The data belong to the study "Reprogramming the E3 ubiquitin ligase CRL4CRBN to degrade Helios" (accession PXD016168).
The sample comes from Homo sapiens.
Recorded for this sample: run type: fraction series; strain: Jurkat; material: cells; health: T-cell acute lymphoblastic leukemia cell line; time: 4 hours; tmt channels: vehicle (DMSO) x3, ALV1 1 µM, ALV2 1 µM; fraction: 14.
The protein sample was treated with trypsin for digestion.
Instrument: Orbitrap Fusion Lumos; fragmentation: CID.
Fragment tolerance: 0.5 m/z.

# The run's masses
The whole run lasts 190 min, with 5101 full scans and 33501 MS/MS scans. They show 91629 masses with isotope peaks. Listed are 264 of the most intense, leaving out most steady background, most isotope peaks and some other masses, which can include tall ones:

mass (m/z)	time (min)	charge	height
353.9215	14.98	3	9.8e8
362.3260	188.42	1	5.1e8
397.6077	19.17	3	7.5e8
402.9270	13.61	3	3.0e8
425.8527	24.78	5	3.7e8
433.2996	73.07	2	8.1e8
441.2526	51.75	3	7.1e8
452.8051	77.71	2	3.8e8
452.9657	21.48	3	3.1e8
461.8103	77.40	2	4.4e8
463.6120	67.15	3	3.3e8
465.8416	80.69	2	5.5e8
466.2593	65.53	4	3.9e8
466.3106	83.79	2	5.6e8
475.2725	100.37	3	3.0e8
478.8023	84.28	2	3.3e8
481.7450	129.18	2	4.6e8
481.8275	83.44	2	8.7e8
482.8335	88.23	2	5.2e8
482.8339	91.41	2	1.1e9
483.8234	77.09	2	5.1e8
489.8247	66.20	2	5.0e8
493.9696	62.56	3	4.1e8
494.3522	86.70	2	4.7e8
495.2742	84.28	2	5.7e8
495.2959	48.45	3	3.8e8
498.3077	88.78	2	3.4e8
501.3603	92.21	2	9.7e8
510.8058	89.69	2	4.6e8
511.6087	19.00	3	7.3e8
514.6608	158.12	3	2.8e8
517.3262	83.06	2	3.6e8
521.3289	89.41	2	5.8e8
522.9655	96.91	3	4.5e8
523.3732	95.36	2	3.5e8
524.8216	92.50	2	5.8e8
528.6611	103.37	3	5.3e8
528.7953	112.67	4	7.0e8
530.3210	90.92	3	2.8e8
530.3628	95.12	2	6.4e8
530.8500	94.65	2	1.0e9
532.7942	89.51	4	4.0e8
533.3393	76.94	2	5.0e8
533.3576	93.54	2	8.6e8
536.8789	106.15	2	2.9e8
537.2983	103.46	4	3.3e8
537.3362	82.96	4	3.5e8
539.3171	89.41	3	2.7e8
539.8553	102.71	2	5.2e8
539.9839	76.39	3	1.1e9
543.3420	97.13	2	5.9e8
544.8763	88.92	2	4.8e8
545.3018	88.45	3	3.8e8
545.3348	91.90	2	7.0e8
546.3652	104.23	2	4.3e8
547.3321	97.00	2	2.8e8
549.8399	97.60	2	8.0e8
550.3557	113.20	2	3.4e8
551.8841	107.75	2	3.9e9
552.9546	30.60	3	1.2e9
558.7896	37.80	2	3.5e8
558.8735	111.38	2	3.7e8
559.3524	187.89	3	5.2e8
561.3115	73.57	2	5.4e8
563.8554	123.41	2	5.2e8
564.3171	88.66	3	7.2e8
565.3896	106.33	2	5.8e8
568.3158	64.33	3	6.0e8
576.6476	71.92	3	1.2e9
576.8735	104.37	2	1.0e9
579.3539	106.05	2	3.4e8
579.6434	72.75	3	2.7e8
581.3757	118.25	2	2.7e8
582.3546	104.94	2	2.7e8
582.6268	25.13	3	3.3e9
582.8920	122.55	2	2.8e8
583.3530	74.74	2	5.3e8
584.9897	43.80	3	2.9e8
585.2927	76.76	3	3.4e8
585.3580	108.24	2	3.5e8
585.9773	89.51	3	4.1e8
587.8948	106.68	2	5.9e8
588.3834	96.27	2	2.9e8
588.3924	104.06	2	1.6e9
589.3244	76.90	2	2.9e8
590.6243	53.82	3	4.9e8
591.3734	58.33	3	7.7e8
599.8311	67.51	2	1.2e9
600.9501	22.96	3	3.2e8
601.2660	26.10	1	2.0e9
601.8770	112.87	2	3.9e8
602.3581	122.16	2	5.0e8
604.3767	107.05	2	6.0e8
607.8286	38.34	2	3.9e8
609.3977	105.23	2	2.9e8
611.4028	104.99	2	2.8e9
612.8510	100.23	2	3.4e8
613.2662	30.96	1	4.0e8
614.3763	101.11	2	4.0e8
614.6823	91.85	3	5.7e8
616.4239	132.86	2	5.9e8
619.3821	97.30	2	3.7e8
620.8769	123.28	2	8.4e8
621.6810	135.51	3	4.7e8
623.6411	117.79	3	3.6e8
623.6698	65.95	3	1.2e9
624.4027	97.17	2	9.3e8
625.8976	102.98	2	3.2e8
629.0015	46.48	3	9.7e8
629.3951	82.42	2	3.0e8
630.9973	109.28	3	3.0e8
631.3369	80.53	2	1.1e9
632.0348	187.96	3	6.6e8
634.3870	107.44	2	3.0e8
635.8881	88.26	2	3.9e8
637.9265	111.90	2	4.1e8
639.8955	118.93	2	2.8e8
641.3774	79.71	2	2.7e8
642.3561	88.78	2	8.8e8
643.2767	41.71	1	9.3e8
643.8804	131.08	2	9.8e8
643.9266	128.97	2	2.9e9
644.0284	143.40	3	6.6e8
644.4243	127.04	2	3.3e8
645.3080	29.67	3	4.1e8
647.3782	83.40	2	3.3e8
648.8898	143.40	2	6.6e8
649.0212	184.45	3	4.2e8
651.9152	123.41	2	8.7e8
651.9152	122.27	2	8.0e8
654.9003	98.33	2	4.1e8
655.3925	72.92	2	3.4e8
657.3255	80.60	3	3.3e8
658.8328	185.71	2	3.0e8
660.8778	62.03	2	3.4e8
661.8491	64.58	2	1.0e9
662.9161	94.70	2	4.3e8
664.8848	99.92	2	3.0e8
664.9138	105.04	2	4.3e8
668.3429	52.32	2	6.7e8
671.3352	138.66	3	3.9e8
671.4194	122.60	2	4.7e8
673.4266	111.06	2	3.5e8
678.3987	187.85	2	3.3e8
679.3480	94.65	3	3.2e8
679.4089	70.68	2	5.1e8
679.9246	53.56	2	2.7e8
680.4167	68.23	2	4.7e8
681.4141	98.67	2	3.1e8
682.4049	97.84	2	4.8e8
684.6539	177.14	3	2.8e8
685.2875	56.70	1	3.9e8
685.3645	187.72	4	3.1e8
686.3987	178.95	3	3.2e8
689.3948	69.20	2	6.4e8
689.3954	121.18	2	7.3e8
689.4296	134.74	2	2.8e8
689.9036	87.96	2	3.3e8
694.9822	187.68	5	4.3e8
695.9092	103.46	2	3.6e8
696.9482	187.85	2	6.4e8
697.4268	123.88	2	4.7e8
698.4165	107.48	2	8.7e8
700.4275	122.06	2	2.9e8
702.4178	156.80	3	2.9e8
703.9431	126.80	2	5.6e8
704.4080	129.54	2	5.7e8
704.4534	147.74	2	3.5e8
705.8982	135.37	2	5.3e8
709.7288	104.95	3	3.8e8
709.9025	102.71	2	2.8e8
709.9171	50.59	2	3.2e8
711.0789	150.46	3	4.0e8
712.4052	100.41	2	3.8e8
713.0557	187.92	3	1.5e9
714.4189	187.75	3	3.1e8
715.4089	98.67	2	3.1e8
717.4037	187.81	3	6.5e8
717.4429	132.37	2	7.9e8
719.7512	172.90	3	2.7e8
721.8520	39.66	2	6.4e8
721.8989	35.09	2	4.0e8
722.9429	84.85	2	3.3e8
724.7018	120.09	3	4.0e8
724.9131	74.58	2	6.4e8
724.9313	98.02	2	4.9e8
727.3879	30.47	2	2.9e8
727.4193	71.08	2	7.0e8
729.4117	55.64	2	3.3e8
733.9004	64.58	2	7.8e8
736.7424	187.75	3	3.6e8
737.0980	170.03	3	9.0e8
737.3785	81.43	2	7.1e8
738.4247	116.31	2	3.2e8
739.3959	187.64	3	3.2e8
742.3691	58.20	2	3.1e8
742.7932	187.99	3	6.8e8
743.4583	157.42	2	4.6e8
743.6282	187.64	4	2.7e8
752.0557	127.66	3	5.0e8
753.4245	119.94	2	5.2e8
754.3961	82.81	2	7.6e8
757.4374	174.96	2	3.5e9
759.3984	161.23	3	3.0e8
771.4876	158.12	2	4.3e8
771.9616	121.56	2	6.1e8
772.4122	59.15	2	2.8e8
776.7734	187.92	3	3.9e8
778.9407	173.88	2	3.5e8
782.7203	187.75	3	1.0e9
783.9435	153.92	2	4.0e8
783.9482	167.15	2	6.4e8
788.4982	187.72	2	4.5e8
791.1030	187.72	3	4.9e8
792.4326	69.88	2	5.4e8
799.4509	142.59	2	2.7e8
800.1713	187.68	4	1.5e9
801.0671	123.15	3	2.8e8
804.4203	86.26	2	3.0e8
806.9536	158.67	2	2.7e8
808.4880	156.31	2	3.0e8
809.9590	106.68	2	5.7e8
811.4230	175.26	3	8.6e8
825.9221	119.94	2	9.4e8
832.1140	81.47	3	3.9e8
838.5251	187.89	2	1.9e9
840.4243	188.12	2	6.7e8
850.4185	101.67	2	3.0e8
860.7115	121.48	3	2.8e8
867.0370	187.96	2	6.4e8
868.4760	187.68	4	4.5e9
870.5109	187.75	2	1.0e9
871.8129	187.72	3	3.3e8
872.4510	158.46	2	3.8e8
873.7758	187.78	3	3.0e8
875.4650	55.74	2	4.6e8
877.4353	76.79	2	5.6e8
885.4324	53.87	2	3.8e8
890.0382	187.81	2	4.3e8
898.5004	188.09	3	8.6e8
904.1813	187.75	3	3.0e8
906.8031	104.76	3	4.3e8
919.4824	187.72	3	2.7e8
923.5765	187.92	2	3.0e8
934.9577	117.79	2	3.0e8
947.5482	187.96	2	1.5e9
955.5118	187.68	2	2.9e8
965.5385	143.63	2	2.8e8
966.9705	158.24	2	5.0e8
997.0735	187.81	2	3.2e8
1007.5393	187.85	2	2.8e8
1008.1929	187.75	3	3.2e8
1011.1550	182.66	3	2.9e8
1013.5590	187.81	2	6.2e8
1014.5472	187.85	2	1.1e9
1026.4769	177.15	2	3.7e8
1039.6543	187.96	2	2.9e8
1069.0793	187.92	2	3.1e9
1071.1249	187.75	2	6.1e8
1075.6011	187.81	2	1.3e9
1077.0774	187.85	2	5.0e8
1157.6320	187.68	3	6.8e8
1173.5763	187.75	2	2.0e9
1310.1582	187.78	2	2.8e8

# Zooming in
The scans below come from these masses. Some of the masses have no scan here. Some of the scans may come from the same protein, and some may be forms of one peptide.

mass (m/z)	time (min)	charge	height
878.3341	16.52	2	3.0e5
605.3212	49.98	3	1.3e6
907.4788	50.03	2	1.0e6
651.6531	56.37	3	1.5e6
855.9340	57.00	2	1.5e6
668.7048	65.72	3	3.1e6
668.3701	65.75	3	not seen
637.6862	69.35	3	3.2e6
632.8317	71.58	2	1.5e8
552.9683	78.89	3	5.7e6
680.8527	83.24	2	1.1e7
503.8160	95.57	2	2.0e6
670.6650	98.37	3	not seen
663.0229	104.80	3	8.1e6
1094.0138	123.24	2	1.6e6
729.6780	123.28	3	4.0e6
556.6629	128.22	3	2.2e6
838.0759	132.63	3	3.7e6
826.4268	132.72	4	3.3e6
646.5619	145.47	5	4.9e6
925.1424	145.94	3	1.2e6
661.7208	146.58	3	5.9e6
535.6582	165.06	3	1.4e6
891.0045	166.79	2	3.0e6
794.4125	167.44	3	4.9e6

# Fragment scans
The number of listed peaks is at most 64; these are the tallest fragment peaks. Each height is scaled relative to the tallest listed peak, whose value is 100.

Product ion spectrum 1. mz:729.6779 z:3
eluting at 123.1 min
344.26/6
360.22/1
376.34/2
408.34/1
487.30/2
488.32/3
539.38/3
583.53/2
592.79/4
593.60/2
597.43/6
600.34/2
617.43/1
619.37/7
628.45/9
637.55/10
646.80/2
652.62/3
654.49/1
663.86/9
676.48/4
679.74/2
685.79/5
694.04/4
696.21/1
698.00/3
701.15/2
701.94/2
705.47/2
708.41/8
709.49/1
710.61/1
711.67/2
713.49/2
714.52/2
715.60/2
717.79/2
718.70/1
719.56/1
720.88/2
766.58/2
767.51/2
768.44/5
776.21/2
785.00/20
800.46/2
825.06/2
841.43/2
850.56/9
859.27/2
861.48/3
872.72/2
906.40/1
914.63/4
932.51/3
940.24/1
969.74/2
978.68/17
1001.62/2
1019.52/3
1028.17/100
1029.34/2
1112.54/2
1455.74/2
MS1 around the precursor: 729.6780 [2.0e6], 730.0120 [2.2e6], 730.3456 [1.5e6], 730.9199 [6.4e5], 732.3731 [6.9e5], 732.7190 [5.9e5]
Assignment: [+229.1629]-NPGVGNGDDEAAELMQQVN
Confidence: probable, 90%
Close rivals: n/a
Protein: Microtubule-associated protein RP/EB family member 1 (MAPRE1, Q15691)
Peak annotations: 344.26: b1, 488.32: y4, 592.79: b10++, 597.43: b4, 619.37: y5, 628.45: b11++, 637.55: b5-NH3, 663.86: b12++, 714.52: y6-H2O, 768.44: b6, 785.00: b14++, 850.56: b15++, 861.48: y7, 932.51: y8, 978.68: b17++, 1028.17: b18++, 1455.74: b13

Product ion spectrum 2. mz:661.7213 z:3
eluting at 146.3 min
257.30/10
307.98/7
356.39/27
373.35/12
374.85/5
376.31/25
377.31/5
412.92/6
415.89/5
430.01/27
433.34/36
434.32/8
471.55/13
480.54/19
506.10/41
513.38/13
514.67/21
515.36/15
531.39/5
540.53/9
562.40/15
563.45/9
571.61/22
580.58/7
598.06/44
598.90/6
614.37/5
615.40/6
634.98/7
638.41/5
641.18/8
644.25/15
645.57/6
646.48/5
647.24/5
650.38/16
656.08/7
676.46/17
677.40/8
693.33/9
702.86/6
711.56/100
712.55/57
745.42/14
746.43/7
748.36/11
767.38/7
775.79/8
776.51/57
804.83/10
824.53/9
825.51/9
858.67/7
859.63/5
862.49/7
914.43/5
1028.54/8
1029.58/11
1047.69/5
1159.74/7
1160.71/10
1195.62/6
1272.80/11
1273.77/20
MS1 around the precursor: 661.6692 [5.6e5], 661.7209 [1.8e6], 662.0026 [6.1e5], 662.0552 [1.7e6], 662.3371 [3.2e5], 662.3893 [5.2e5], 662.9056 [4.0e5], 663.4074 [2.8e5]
Assignment: [+229.1629]-LC[+57.0215]NQITSLLPTHK[+229.1629]
Confidence: secure, 99%
Close rivals: n/a
Protein: Sacsin (SACS, Q9NZJ4)
Peak annotations: 257.30: y2++, 356.39: y4++, 373.35: b4++, 376.31: y1, 377.31: y1 iso1, 412.92: y5++, 430.01: b5++, 471.55: b6-H2O++, 480.54: b6++, 513.38: y2, 571.61: b8-H2O++, 580.58: b8++, 614.37: y3, 676.46: b10-H2O++, 711.56: y4, 712.55: y4 iso1, 745.42: b4, 746.43: b4 iso1, 804.83: b12++, 824.53: y5, 1028.54: b7-H2O, 1029.58: b7-NH3, 1159.74: b8, 1272.80: b9

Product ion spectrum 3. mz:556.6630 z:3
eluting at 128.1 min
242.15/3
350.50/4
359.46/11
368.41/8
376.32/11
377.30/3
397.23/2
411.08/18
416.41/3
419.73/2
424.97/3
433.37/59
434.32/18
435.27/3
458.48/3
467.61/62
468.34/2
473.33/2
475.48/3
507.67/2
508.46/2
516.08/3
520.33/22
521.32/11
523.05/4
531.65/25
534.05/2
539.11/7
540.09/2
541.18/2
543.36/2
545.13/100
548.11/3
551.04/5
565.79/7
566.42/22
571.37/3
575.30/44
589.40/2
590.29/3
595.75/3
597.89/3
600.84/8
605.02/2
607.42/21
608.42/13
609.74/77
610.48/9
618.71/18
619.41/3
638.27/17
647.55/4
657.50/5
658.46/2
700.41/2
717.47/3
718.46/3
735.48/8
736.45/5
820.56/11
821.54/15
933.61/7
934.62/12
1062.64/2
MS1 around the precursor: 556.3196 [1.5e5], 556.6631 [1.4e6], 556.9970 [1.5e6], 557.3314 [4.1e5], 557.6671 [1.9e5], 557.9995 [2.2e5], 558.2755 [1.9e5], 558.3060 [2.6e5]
Assignment: [+229.1629]-TVLNYLQSSGK[+229.1629]
Confidence: secure, 99%
Close rivals: n/a
Protein: Sacsin (SACS, Q9NZJ4)
Peak annotations: 359.46: y5-H2O++, 368.41: y5++, 376.32: y1, 377.30: y1 iso1, 411.08: b5++, 424.97: y6++, 433.37: y2, 434.32: y2 iso1, 467.61: b6++, 520.33: y3, 531.65: b7++, 575.30: b8++, 589.40: y4-H2O, 607.42: y4, 609.74: b9-H2O++, 618.71: b9++, 657.50: b4, 658.46: b4 iso1, 717.47: y5-H2O, 718.46: y5-NH3, 735.48: y5, 820.56: b5, 933.61: b6

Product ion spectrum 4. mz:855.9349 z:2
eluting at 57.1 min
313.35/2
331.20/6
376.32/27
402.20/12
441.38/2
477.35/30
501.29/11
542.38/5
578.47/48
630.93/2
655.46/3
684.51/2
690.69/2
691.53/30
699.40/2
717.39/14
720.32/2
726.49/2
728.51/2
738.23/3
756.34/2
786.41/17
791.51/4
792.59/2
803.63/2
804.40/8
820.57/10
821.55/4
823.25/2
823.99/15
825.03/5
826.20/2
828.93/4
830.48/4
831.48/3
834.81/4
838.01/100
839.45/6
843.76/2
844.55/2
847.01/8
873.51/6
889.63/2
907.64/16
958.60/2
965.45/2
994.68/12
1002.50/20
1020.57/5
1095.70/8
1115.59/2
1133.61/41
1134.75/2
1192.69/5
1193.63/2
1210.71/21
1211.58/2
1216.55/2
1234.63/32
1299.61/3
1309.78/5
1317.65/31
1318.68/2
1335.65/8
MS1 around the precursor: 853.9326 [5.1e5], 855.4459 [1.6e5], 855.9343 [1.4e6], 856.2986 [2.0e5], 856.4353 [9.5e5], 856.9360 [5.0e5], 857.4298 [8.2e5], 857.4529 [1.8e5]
Assignment: [+229.1629]-THEM[+15.9949]YLNVM[+15.9949]RR
Confidence: probable, 90%
Close rivals: n/a
Protein: Phosphatidylinositol 3-kinase catalytic subunit type 3 (PIK3C3, Q8NEB9)
Peak annotations: 691.53: y5, 786.41: y6-H2O, 804.40: y6, 847.01: precursor-H2O++, 1002.50: b6-H2O, 1020.57: b6, 1216.55: b8-NH3

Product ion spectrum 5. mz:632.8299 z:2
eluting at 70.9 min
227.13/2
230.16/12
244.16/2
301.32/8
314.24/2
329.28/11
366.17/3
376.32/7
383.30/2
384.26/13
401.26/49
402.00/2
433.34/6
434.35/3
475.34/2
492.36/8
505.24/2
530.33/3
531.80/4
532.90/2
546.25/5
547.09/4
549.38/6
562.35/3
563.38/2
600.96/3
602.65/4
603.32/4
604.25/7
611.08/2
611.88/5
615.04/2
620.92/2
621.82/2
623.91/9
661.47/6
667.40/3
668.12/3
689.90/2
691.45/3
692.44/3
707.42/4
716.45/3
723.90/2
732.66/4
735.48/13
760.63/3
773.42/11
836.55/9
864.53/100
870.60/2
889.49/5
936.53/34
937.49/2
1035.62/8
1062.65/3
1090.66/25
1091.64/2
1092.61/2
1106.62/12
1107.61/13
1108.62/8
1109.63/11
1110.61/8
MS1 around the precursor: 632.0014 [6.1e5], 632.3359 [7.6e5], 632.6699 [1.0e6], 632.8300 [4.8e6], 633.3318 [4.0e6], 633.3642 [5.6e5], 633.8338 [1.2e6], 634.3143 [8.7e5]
Assignment: [+229.1629]-VYGWEPER
Confidence: secure, 99%
Close rivals: n/a
Protein: Katanin p80 WD40 repeat-containing subunit B1 (KATNB1, Q9BVA0)
Peak annotations: 301.32: a1, 329.28: b1, 383.30: y3-H2O, 384.26: y3-NH3, 401.26: y3, 492.36: b2, 530.33: y4, 549.38: b3, 623.91: precursor-H2O++, 707.42: a4, 716.45: y5, 735.48: b4, 773.42: y6, 836.55: a5, 864.53: b5, 936.53: y7, 937.49: y7 iso1, 1062.65: a7, 1090.66: b7, 1091.64: b7 iso1

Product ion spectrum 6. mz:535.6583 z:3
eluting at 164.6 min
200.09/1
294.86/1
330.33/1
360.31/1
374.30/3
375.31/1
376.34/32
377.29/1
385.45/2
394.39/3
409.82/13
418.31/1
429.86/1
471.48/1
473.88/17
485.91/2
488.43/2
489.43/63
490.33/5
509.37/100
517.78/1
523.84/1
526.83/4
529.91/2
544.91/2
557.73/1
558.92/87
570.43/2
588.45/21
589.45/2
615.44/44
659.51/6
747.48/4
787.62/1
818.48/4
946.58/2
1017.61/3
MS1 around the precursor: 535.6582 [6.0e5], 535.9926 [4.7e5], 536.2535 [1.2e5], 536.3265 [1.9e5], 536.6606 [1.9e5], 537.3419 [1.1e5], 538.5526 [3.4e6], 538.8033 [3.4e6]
Assignment: [+229.1629]-FC[+57.0215]PLAQAVIK[+229.1629]
Confidence: secure, 99%
Close rivals: n/a
Protein: Sacsin (SACS, Q9NZJ4)
Peak annotations: 374.30: b4++, 376.34: y1, 394.39: y5++, 409.82: b5++, 473.88: b6++, 489.43: y2, 490.33: y2 iso1, 509.37: a2 or b7++, 558.92: b8++, 588.45: y3, 589.45: y3 iso1, 659.51: y4, 747.48: b4, 787.62: y5, 818.48: b5, 946.58: b6, 1017.61: b7

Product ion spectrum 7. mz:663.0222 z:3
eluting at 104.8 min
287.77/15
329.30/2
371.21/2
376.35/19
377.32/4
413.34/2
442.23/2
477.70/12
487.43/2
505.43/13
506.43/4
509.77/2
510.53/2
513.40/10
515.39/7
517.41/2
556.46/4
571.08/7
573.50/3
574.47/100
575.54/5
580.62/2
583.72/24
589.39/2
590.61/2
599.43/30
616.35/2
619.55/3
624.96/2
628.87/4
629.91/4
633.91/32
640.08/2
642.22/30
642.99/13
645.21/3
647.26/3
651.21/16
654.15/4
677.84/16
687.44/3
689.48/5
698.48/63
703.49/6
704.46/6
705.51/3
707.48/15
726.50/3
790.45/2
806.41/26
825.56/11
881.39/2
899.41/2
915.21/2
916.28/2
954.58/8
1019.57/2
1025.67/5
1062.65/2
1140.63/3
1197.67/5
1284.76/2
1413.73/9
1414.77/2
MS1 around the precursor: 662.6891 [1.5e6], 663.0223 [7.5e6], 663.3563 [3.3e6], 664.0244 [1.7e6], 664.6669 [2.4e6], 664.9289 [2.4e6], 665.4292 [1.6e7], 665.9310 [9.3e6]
Assignment: [+229.1629]-VWPNVEADGSEPTK[+229.1629]
Confidence: secure, 99%
Close rivals: n/a
Protein: Phosphatidylinositol 3-kinase catalytic subunit type 3 (PIK3C3, Q8NEB9)
Peak annotations: 287.77: y3++, 329.30: b1, 376.35: y1, 377.32: y1 iso1, 487.43: a2, 513.40: b7++, 515.39: b2, 556.46: y3-H2O, 571.08: b8++, 574.47: y3, 575.54: y3 iso1, 599.43: b9++, 633.91: b10-H2O++, 698.48: b11-H2O++ or a4, 703.49: y4, 707.48: b11++, 726.50: b4, 790.45: y5, 806.41: b13++, 825.56: b5, 954.58: b6, 1025.67: b7, 1140.63: b8, 1197.67: b9, 1284.76: b10, 1413.73: b11, 1414.77: b11 iso1

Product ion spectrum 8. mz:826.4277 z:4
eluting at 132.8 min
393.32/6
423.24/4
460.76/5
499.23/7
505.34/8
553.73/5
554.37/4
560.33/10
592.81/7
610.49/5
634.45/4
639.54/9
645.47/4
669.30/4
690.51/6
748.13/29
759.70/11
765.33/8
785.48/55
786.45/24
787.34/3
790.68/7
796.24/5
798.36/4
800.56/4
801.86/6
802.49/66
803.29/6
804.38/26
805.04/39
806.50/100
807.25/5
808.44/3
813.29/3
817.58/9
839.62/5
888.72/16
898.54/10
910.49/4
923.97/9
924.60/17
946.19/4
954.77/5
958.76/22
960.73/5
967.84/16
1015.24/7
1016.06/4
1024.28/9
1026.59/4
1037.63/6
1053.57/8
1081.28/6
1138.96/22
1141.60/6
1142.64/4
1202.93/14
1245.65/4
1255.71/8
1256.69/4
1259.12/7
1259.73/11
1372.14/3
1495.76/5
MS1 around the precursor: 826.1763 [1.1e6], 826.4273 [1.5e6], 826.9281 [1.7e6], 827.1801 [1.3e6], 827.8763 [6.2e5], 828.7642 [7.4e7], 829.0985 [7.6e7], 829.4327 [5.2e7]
Assignment: [+229.1629]-NRPSHVWLC[+57.0215]DLPAASLNDQLPQHTFR as its M+1 isotope
Confidence: probable, 95%
Close rivals: n/a
Protein: Geranylgeranyl transferase type-2 subunit alpha (RABGGTA, Q92696)
Peak annotations: 393.32: y6++, 423.24: y3, 560.33: y4, 690.51: b9++, 748.13: b10++, 759.70: b18+++, 785.48: y6, 786.45: y6 iso1, 802.49: b19+++, 804.38: b11++ or b5-NH3, 888.72: b13++, 898.54: y7, 923.97: b14++, 958.76: b15-H2O++, 967.84: b15++, 1024.28: b16++, 1026.59: y8, 1081.28: b17++, 1138.96: b18++, 1141.60: y9, 1142.64: y9 iso1, 1202.93: b19++, 1255.71: y10, 1256.69: y10 iso1, 1259.12: b20++

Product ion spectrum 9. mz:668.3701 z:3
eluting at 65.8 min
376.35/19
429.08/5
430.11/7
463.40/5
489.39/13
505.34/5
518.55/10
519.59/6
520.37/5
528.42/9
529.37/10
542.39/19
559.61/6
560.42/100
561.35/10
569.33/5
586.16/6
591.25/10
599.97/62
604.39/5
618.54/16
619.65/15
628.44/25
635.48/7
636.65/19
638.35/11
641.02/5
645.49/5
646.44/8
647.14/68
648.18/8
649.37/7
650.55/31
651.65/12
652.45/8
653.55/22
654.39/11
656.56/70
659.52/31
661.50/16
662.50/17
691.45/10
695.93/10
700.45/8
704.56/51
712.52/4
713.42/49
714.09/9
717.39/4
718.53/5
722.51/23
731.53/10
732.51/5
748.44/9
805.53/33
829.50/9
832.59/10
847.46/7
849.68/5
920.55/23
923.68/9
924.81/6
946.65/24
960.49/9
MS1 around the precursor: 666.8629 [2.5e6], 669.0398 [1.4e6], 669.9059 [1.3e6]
Assignment: [+229.1629]-QFILTNHDGSTPSK[+229.1629]
Confidence: secure, 99%
Close rivals: n/a
Protein: Nuclear receptor subfamily 2 group C member 1 (NR2C1, P13056)
Peak annotations: 376.35: y1, 463.40: y2, 505.34: b2, 529.37: y8++, 542.39: b7++ or y3-H2O, 560.42: y3, 561.35: y3 iso1, 599.97: b8++, 618.54: b3, 661.50: y4, 662.50: precursor-H2O+++, 713.42: b11-H2O++ or b4-H2O, 722.51: b11++, 731.53: b4, 732.51: b4 iso1, 748.44: y5, 805.53: y6, 832.59: b5, 920.55: y7, 946.65: b6

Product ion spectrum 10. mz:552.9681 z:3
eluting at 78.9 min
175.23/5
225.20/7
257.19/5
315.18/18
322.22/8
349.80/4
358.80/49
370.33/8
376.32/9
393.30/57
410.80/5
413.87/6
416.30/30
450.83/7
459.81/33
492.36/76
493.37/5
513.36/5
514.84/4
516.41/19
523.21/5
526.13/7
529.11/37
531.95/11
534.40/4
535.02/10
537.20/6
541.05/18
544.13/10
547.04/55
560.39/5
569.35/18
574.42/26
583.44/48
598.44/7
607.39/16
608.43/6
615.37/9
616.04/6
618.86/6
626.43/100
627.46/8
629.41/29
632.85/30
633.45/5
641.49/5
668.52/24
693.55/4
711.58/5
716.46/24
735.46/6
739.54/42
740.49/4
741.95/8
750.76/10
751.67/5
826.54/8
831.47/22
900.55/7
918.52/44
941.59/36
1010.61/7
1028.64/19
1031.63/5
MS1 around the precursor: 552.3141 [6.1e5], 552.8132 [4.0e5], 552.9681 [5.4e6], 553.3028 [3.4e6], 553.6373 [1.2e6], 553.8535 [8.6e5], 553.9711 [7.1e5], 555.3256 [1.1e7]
Assignment: [+229.1629]-EGPLLSDSHVAFR
Confidence: secure, 99%
Close rivals: n/a
Protein: Nuclear receptor subfamily 2 group C member 1 (NR2C1, P13056)
Peak annotations: 175.23: y1, 315.18: y5++, 322.22: y2, 349.80: y6-H2O++, 358.80: y6++, 370.33: b5++, 376.32: y3-NH3 or y10-H2O+++, 393.30: y3, 413.87: b6++, 416.30: b2 or y7++, 450.83: y8-H2O++, 459.81: y8++, 492.36: y4, 493.37: y4 iso1, 513.36: b3, 514.84: b8++, 516.41: y9++, 547.04: precursor-H2O+++, 574.42: b9-H2O++, 583.44: b9++, 598.44: a4, 626.43: b4, 627.46: b4 iso1, 629.41: y5, 632.85: b10++, 668.52: b11++, 716.46: y6, 739.54: b5, 740.49: b5 iso1, 741.95: b12++, 826.54: b6, 831.47: y7, 918.52: y8, 941.59: b7, 1010.61: b8-H2O, 1028.64: b8, 1031.63: y9

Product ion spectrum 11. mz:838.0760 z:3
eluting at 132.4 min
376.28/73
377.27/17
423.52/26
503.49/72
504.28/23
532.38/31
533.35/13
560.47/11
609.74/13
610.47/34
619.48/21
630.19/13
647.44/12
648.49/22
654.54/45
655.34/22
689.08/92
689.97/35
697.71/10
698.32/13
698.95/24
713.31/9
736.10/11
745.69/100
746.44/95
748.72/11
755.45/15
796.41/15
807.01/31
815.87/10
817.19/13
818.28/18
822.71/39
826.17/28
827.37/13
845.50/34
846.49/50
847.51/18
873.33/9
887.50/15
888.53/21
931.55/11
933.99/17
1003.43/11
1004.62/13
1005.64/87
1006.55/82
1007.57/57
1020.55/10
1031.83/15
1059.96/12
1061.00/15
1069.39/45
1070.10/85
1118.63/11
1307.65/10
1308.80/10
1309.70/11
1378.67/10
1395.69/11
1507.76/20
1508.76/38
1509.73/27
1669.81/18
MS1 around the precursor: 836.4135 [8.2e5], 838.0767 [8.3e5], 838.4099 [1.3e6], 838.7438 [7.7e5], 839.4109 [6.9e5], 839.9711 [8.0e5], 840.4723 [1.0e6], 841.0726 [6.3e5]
Assignment: [+229.1629]-NEDLWDSM[+15.9949]ASIC[+57.0215]PTDGVK[+229.1629]
Confidence: secure, 99%
Close rivals: n/a
Protein: Endoplasmic reticulum aminopeptidase 1 (ERAP1, Q9NZ08)
Peak annotations: 376.28: y1, 377.27: y1 iso1, 423.52: y6++, 503.49: y7++, 532.38: y3, 533.35: y3 iso1, 647.44: y4, 654.54: b9++, 689.08: b10-H2O++, 697.71: b10++, 745.69: b11-H2O++, 845.50: y6, 887.50: b5, 1005.64: y7, 1020.55: y16++, 1059.96: b17-H2O++, 1069.39: b17++, 1118.63: y8, 1307.65: b9, 1507.76: b11

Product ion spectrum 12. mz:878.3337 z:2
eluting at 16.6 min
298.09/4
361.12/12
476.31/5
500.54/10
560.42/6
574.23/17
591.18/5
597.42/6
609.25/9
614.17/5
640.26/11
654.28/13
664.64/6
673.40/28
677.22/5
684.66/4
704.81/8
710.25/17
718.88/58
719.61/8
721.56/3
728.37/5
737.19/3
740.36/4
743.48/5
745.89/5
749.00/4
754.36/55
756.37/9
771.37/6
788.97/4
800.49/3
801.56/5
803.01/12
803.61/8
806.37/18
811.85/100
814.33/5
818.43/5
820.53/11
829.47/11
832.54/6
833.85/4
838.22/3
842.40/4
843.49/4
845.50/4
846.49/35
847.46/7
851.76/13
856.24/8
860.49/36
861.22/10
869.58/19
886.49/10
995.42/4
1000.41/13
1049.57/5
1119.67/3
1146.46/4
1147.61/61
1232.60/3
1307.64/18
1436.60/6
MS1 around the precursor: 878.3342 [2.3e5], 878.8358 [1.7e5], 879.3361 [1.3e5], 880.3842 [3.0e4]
Assignment: [+229.1629]-HDDSSDNFC[+57.0215]EADD
Confidence: secure, 99%
Close rivals: n/a
Protein: ERO1-like protein alpha (ERO1A, Q96HE7)
Peak annotations: 591.18: y5-H2O, 597.42: b3, 609.25: y5, 654.28: b9++, 718.88: b10++, 743.48: a5, 754.36: b11++, 756.37: y6, 771.37: b5, 803.01: b12-H2O++, 811.85: b12++, 869.58: precursor-H2O++, 886.49: b6, 1000.41: b7, 1119.67: a8, 1147.61: b8, 1307.64: b9, 1436.60: b10

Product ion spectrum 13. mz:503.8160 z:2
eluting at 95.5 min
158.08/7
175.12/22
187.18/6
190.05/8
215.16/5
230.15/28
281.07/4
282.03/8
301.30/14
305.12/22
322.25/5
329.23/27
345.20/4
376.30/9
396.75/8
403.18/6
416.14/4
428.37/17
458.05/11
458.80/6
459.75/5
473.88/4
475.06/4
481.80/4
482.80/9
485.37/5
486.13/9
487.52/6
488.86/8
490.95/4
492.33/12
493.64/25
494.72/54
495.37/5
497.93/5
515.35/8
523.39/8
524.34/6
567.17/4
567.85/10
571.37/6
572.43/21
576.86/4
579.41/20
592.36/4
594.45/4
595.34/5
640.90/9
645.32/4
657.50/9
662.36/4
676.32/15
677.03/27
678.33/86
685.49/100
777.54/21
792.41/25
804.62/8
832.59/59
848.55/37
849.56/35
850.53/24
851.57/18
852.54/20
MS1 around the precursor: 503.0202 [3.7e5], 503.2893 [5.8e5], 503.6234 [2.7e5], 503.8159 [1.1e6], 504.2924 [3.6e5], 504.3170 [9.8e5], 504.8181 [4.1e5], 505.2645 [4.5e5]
Assignment: [+229.1629]-VVSGLFR
Confidence: secure, 99%
Close rivals: n/a
Protein: Sacsin (SACS, Q9NZJ4)
Peak annotations: 158.08: y1-NH3, 175.12: y1, 301.30: a1, 322.25: y2, 329.23: b1, 428.37: b2, 487.52: a3, 492.33: y4, 494.72: precursor-H2O++, 515.35: b3, 572.43: b4, 579.41: y5, 657.50: a5, 678.33: y6, 685.49: b5, 832.59: b6

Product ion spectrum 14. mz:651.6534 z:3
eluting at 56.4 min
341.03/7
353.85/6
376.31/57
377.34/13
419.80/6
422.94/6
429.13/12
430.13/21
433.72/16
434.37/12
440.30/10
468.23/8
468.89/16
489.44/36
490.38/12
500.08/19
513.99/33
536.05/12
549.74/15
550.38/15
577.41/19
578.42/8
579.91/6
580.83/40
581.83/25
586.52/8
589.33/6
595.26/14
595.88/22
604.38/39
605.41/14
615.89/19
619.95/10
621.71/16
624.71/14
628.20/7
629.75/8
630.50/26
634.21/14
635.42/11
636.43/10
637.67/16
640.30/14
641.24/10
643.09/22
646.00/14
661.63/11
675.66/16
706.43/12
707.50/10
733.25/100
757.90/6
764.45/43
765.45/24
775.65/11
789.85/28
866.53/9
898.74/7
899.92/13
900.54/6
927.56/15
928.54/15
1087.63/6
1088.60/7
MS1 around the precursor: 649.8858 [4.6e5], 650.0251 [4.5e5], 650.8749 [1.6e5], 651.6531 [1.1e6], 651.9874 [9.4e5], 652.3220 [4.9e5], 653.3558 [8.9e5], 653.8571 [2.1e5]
Assignment: [+229.1629]-PIHEC[+57.0215]C[+57.0215]YC[+57.0215]DIK[+229.1629]
Confidence: secure, 99%
Close rivals: n/a
Protein: Sacsin (SACS, Q9NZJ4)
Peak annotations: 353.85: b4++, 376.31: y1, 377.34: y1 iso1, 433.72: b5++, 440.30: b2, 489.44: y2, 490.38: y2 iso1, 513.99: b6++, 577.41: b3, 578.42: b3 iso1, 595.26: b7++, 604.38: y3, 605.41: y3 iso1, 646.00: precursor-H2O+++, 675.66: b8++, 706.43: b4, 733.25: b9++, 764.45: y4, 765.45: y4 iso1, 866.53: b5, 927.56: y5, 1087.63: y6

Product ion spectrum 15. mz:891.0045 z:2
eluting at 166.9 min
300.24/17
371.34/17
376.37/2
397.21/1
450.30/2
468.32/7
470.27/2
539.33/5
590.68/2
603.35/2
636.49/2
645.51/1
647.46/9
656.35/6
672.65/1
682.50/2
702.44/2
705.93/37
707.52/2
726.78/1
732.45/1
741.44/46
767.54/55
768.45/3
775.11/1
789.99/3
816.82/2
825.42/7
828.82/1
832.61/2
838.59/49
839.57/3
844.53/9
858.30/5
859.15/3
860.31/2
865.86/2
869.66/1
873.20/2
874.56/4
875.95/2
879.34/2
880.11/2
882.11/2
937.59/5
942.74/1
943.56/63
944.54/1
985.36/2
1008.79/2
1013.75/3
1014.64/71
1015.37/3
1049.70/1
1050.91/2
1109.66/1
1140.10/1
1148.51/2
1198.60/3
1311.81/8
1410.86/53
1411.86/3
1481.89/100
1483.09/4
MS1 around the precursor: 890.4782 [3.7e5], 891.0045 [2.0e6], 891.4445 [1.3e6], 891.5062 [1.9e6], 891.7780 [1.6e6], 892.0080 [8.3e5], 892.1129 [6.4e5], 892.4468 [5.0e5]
Assignment: [+229.1629]-QGQETAVAPSLVAPAL
Confidence: secure, 99%
Close rivals: n/a
Protein: Microtubule-associated protein RP/EB family member 1 (MAPRE1, Q15691)
Peak annotations: 300.24: y3, 371.34: y4, 767.54: y8, 768.45: y8 iso1, 838.59: y9, 839.57: y9 iso1, 844.53: b6, 937.59: y10, 943.56: b7, 944.54: b7 iso1, 1014.64: b8, 1198.60: b10, 1311.81: b11, 1410.86: b12, 1411.86: b12 iso1, 1481.89: b13

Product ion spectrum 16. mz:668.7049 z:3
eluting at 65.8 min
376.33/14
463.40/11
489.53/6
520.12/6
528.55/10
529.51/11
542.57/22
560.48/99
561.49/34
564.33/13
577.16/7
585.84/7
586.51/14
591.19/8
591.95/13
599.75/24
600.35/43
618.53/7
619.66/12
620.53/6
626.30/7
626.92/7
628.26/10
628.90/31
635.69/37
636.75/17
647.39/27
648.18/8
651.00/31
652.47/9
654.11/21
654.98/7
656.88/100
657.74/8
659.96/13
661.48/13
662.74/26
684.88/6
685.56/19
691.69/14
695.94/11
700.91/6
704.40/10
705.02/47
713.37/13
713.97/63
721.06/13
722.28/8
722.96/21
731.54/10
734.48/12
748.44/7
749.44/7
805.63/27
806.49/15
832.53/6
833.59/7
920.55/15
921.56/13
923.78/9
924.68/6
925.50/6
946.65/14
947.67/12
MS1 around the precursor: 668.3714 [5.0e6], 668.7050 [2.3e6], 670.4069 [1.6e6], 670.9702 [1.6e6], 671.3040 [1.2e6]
Assignment: [+229.1629]-QFILTNHDGSTPSK[+229.1629] as its M+1 isotope
Confidence: secure, 99%
Close rivals: n/a
Protein: Nuclear receptor subfamily 2 group C member 1 (NR2C1, P13056)
Peak annotations: 376.33: y1, 463.40: y2, 529.51: y8++, 542.57: b7++, 560.48: y3, 561.49: y3 iso1, 586.51: y9++, 618.53: b3, 661.48: y4, 731.54: b4, 748.44: y5, 805.63: y6 or b13-H2O++, 832.53: b5, 920.55: y7, 946.65: b6

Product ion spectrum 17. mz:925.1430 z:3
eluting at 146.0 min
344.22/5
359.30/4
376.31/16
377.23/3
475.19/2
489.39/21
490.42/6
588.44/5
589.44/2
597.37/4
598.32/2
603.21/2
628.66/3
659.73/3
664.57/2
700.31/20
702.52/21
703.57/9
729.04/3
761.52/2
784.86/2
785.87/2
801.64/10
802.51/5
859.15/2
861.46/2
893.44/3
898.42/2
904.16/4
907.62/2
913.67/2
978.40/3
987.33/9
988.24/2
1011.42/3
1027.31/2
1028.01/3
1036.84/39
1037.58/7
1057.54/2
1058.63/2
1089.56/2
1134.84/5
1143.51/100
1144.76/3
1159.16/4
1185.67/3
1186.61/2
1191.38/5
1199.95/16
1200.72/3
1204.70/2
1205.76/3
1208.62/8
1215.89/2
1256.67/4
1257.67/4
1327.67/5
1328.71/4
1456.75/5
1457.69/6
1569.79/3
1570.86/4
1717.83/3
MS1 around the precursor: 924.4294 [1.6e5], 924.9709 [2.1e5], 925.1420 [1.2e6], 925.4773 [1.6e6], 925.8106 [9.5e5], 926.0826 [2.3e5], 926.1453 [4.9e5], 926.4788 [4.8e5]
Against scan 1, this peptide measures about 586.40 Da heavier. The peaks in common include that scan's b1 and b4. Moved by the same mass, divided by the ion's charge: that scan's b15++ to 1143.51 (b20++ here).
Assignment: [+229.1629]-NPGVGN[+0.9840]GDDEAAELM[+15.9949]QQVNVLK[+229.1629]
Confidence: favoured, 80%
Close rivals: anything else, outside chance, 20%
Protein: Microtubule-associated protein RP/EB family member 1 (MAPRE1, Q15691), if the peptide is right
Peak annotations: 344.22: b1, 359.30: y1-NH3, 376.31: y1, 377.23: y1 iso1, 489.39: y2, 490.42: y2 iso1, 588.44: y3, 589.44: y3 iso1, 597.37: b4, 598.32: b4 iso1, 664.57: b12++, 702.52: y4, 703.57: y4 iso1, 729.04: b13++, 801.64: y5, 802.51: y5 iso1, 859.15: b15++, 987.33: b17++, 1036.84: b18++, 1057.54: y7, 1058.63: y7 iso1, 1143.51: b20++, 1185.67: b10, 1199.95: b21++, 1204.70: y8, 1215.89: y21++, 1256.67: b11, 1327.67: b12, 1328.71: b12 iso1, 1456.75: b13, 1569.79: b14, 1570.86: y12-H2O, 1717.83: y13

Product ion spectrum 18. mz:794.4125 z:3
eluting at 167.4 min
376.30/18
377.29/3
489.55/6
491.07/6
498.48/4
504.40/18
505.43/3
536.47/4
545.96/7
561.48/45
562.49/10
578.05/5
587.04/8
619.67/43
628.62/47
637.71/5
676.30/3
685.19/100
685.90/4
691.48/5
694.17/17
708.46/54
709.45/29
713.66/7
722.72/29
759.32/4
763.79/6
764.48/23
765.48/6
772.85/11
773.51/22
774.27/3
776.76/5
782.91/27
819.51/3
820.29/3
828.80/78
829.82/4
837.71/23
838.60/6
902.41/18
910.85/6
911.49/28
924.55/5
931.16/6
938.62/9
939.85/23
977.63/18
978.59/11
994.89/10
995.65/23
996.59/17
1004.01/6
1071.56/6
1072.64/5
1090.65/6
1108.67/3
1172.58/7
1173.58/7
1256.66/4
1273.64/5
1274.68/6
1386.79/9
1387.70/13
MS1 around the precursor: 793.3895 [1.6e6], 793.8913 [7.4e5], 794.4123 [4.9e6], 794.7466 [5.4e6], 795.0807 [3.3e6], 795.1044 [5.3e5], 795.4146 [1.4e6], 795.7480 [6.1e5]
Assignment: [+229.1629]-YASNVC[+57.0215]FTTLGTEFGQK[+229.1629]
Confidence: secure, 99%
Close rivals: n/a
Protein: Sacsin (SACS, Q9NZJ4)
Peak annotations: 376.30: y1, 377.29: y1 iso1, 498.48: y7++, 504.40: y2, 505.43: y2 iso1, 545.96: y8-H2O++, 561.48: y3, 562.49: y3 iso1, 587.04: b8++, 628.62: b9-H2O++, 685.19: b10-H2O++, 691.48: y4-NH3, 694.17: b10++, 708.46: y4, 709.45: y4 iso1, 722.72: b11++, 764.48: b5, 765.48: b5 iso1, 772.85: b12++, 819.51: y5-H2O, 828.80: b13-H2O++, 837.71: b13++, 924.55: b6, 938.62: y6, 939.85: b15++, 977.63: y7-H2O, 995.65: y7, 996.59: y7 iso1, 1071.56: b7, 1072.64: b7 iso1, 1090.65: y8-H2O, 1108.67: y8, 1172.58: b8, 1256.66: b9-NH3, 1273.64: b9, 1386.79: b10

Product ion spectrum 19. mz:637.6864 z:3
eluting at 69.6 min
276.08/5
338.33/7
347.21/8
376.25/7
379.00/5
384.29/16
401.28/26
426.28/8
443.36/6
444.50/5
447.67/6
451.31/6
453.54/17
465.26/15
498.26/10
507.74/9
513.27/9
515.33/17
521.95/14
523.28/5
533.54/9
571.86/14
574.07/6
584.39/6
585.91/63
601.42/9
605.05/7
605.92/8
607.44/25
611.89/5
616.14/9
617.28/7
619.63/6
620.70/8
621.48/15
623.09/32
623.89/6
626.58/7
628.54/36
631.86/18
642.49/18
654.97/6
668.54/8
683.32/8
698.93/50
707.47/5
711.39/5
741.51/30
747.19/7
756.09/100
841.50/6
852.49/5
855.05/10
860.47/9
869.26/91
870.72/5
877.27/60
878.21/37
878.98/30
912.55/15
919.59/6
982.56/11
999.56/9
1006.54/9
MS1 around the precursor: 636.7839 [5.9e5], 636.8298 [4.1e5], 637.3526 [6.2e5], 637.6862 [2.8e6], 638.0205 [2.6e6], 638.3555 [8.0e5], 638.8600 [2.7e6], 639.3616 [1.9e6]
Assignment: [+229.1629]-GRPC[+57.0215]TQLQLLNPER
Confidence: secure, 99%
Close rivals: n/a
Protein: Sacsin (SACS, Q9NZJ4)
Peak annotations: 384.29: y3-NH3, 401.28: y3, 426.28: b2-NH3 or y7-H2O++, 443.36: b2, 465.26: b6++, 498.26: y4-NH3, 515.33: y4, 521.95: b7++, 585.91: b8++, 628.54: y5, 631.86: precursor-H2O+++, 642.49: b9++, 698.93: b10++, 741.51: y6, 756.09: b11++, 852.49: y7-NH3, 869.26: b13++, 912.55: b6-NH3, 982.56: y8

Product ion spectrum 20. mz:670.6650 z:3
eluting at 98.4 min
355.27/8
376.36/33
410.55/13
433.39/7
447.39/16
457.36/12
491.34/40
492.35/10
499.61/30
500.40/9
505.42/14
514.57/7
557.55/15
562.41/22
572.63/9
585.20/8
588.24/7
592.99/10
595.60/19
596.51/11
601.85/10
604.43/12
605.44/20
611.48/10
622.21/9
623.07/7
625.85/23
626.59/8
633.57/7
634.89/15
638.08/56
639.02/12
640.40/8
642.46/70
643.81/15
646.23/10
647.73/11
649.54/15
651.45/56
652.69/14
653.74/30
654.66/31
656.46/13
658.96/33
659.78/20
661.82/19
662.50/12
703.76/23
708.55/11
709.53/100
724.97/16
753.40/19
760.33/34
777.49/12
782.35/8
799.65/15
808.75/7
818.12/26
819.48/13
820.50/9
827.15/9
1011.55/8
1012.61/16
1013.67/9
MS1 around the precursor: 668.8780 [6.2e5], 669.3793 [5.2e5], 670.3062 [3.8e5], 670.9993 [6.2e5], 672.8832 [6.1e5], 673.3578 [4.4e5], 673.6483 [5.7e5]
Assignment: no reliable match

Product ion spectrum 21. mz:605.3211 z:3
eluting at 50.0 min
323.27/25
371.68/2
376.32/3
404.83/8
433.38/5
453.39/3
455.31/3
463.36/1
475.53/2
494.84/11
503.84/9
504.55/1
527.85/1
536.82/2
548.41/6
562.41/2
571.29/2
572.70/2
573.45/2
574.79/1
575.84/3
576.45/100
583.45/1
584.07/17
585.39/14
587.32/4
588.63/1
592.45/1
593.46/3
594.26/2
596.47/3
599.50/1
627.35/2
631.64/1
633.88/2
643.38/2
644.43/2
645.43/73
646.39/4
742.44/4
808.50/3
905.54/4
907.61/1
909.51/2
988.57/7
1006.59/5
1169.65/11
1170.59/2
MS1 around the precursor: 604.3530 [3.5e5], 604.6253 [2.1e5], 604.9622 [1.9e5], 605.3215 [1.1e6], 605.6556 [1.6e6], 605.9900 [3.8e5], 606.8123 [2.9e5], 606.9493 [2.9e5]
Assignment: [+229.1629]-NNGQVYTYPDGK[+229.1629]
Confidence: secure, 99%
Close rivals: n/a
Protein: MBT domain-containing protein 1 (MBTD1, Q05BQ5)
Peak annotations: 323.27: y4++, 376.32: y1, 404.83: y5++, 433.38: y2, 453.39: b6++, 455.31: y6++, 494.84: b7-H2O++, 503.84: b7++, 536.82: y7++, 548.41: y3, 576.45: b8-H2O++, 585.39: b8++, 645.43: y4, 646.39: y4 iso1, 742.44: b5, 808.50: y5, 905.54: b6, 909.51: y6, 988.57: b7-H2O, 1006.59: b7, 1169.65: b8, 1170.59: b8 iso1

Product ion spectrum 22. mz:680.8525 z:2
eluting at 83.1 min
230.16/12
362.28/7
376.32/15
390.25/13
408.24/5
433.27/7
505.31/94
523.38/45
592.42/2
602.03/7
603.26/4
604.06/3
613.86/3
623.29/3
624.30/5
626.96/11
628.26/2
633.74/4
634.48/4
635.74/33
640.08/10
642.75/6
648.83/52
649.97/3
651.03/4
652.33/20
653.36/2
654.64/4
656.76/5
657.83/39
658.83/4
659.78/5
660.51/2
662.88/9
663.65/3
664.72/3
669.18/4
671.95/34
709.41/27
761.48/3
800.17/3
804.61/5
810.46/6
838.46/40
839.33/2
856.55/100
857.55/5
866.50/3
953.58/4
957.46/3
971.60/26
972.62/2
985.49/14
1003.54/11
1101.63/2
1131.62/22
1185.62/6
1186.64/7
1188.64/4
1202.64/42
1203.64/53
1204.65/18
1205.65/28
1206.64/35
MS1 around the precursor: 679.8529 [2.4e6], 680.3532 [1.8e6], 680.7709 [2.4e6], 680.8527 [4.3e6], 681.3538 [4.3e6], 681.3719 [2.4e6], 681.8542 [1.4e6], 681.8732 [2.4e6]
Assignment: [+229.1629]-C[+57.0215]DFGEFK[+229.1629]
Confidence: secure, 99%
Close rivals: n/a
Protein: Diacylglycerol kinase epsilon (DGKE, P52429)
Peak annotations: 362.28: a1, 376.32: y1, 390.25: b1, 505.31: b2, 523.38: y2, 624.30: a3, 652.33: b3, 653.36: b3 iso1, 671.95: precursor-H2O++, 709.41: y4 or b4, 810.46: a5, 838.46: b5, 839.33: b5 iso1, 856.55: y5, 857.55: y5 iso1, 953.58: y6-H2O, 957.46: a6, 971.60: y6, 972.62: y6 iso1, 985.49: b6

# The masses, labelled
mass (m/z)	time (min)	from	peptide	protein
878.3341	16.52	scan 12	[+229.1629]-HDDSSDNFC[+57.0215]EADD	ERO1A
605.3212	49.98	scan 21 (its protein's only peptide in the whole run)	[+229.1629]-NNGQVYTYPDGK[+229.1629]	MBTD1 (rests on one peptide)
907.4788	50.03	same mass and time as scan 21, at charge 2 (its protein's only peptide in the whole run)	[+229.1629]-NNGQVYTYPDGK[+229.1629]	MBTD1 (rests on one peptide)
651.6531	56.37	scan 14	[+229.1629]-PIHEC[+57.0215]C[+57.0215]YC[+57.0215]DIK[+229.1629]	SACS
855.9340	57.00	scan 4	[+229.1629]-THEM[+15.9949]YLNVM[+15.9949]RR	PIK3C3
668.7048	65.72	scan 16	[+229.1629]-QFILTNHDGSTPSK[+229.1629] as its M+1 isotope	NR2C1
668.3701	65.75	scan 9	[+229.1629]-QFILTNHDGSTPSK[+229.1629]	NR2C1
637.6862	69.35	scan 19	[+229.1629]-GRPC[+57.0215]TQLQLLNPER	SACS
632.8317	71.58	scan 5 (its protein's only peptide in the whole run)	[+229.1629]-VYGWEPER	KATNB1 (rests on one peptide)
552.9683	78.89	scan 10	[+229.1629]-EGPLLSDSHVAFR	NR2C1
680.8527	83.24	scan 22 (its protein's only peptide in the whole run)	[+229.1629]-C[+57.0215]DFGEFK[+229.1629]	DGKE (rests on one peptide)
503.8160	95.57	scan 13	[+229.1629]-VVSGLFR	SACS
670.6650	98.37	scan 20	unlabelled	-
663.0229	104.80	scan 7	[+229.1629]-VWPNVEADGSEPTK[+229.1629]	PIK3C3
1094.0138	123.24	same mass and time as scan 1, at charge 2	[+229.1629]-NPGVGNGDDEAAELMQQVN	MAPRE1
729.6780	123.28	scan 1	[+229.1629]-NPGVGNGDDEAAELMQQVN	MAPRE1
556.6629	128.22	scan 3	[+229.1629]-TVLNYLQSSGK[+229.1629]	SACS
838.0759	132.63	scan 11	[+229.1629]-NEDLWDSM[+15.9949]ASIC[+57.0215]PTDGVK[+229.1629]	ERAP1
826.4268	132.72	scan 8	[+229.1629]-NRPSHVWLC[+57.0215]DLPAASLNDQLPQHTFR as its M+1 isotope	RABGGTA
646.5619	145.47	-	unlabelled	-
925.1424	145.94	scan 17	[+229.1629]-NPGVGN[+0.9840]GDDEAAELM[+15.9949]QQVNVLK[+229.1629] (uncertain)	MAPRE1, if the peptide is right
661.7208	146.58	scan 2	[+229.1629]-LC[+57.0215]NQITSLLPTHK[+229.1629]	SACS
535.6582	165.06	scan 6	[+229.1629]-FC[+57.0215]PLAQAVIK[+229.1629]	SACS
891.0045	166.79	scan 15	[+229.1629]-QGQETAVAPSLVAPAL	MAPRE1
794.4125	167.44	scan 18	[+229.1629]-YASNVC[+57.0215]FTTLGTEFGQK[+229.1629]	SACS

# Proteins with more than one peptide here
- Scans 1 and 15: 2 peptides of Microtubule-associated protein RP/EB family member 1 (MAPRE1, Q15691). These scans cover residues 131-146 and 183-201 of its 268 residues. Scan 17 may belong here too.
- Scans 2, 3, 6, 13, 14, 18 and 19: 7 peptides of Sacsin (SACS, Q9NZJ4). These scans cover residues 589-599, 729-742, 888-900, 1284-1293, 1394-1404, 2509-2525 and 3880-3886 of its 4579 residues.
- Scans 4 and 7: 2 peptides of Phosphatidylinositol 3-kinase catalytic subunit type 3 (PIK3C3, Q8NEB9). These scans cover residues 145-158 and 513-523 of its 887 residues.
- Scans 9, 10 and 16: 2 peptides of Nuclear receptor subfamily 2 group C member 1 (NR2C1, P13056). These scans cover residues 43-56 and 365-377 of its 603 residues.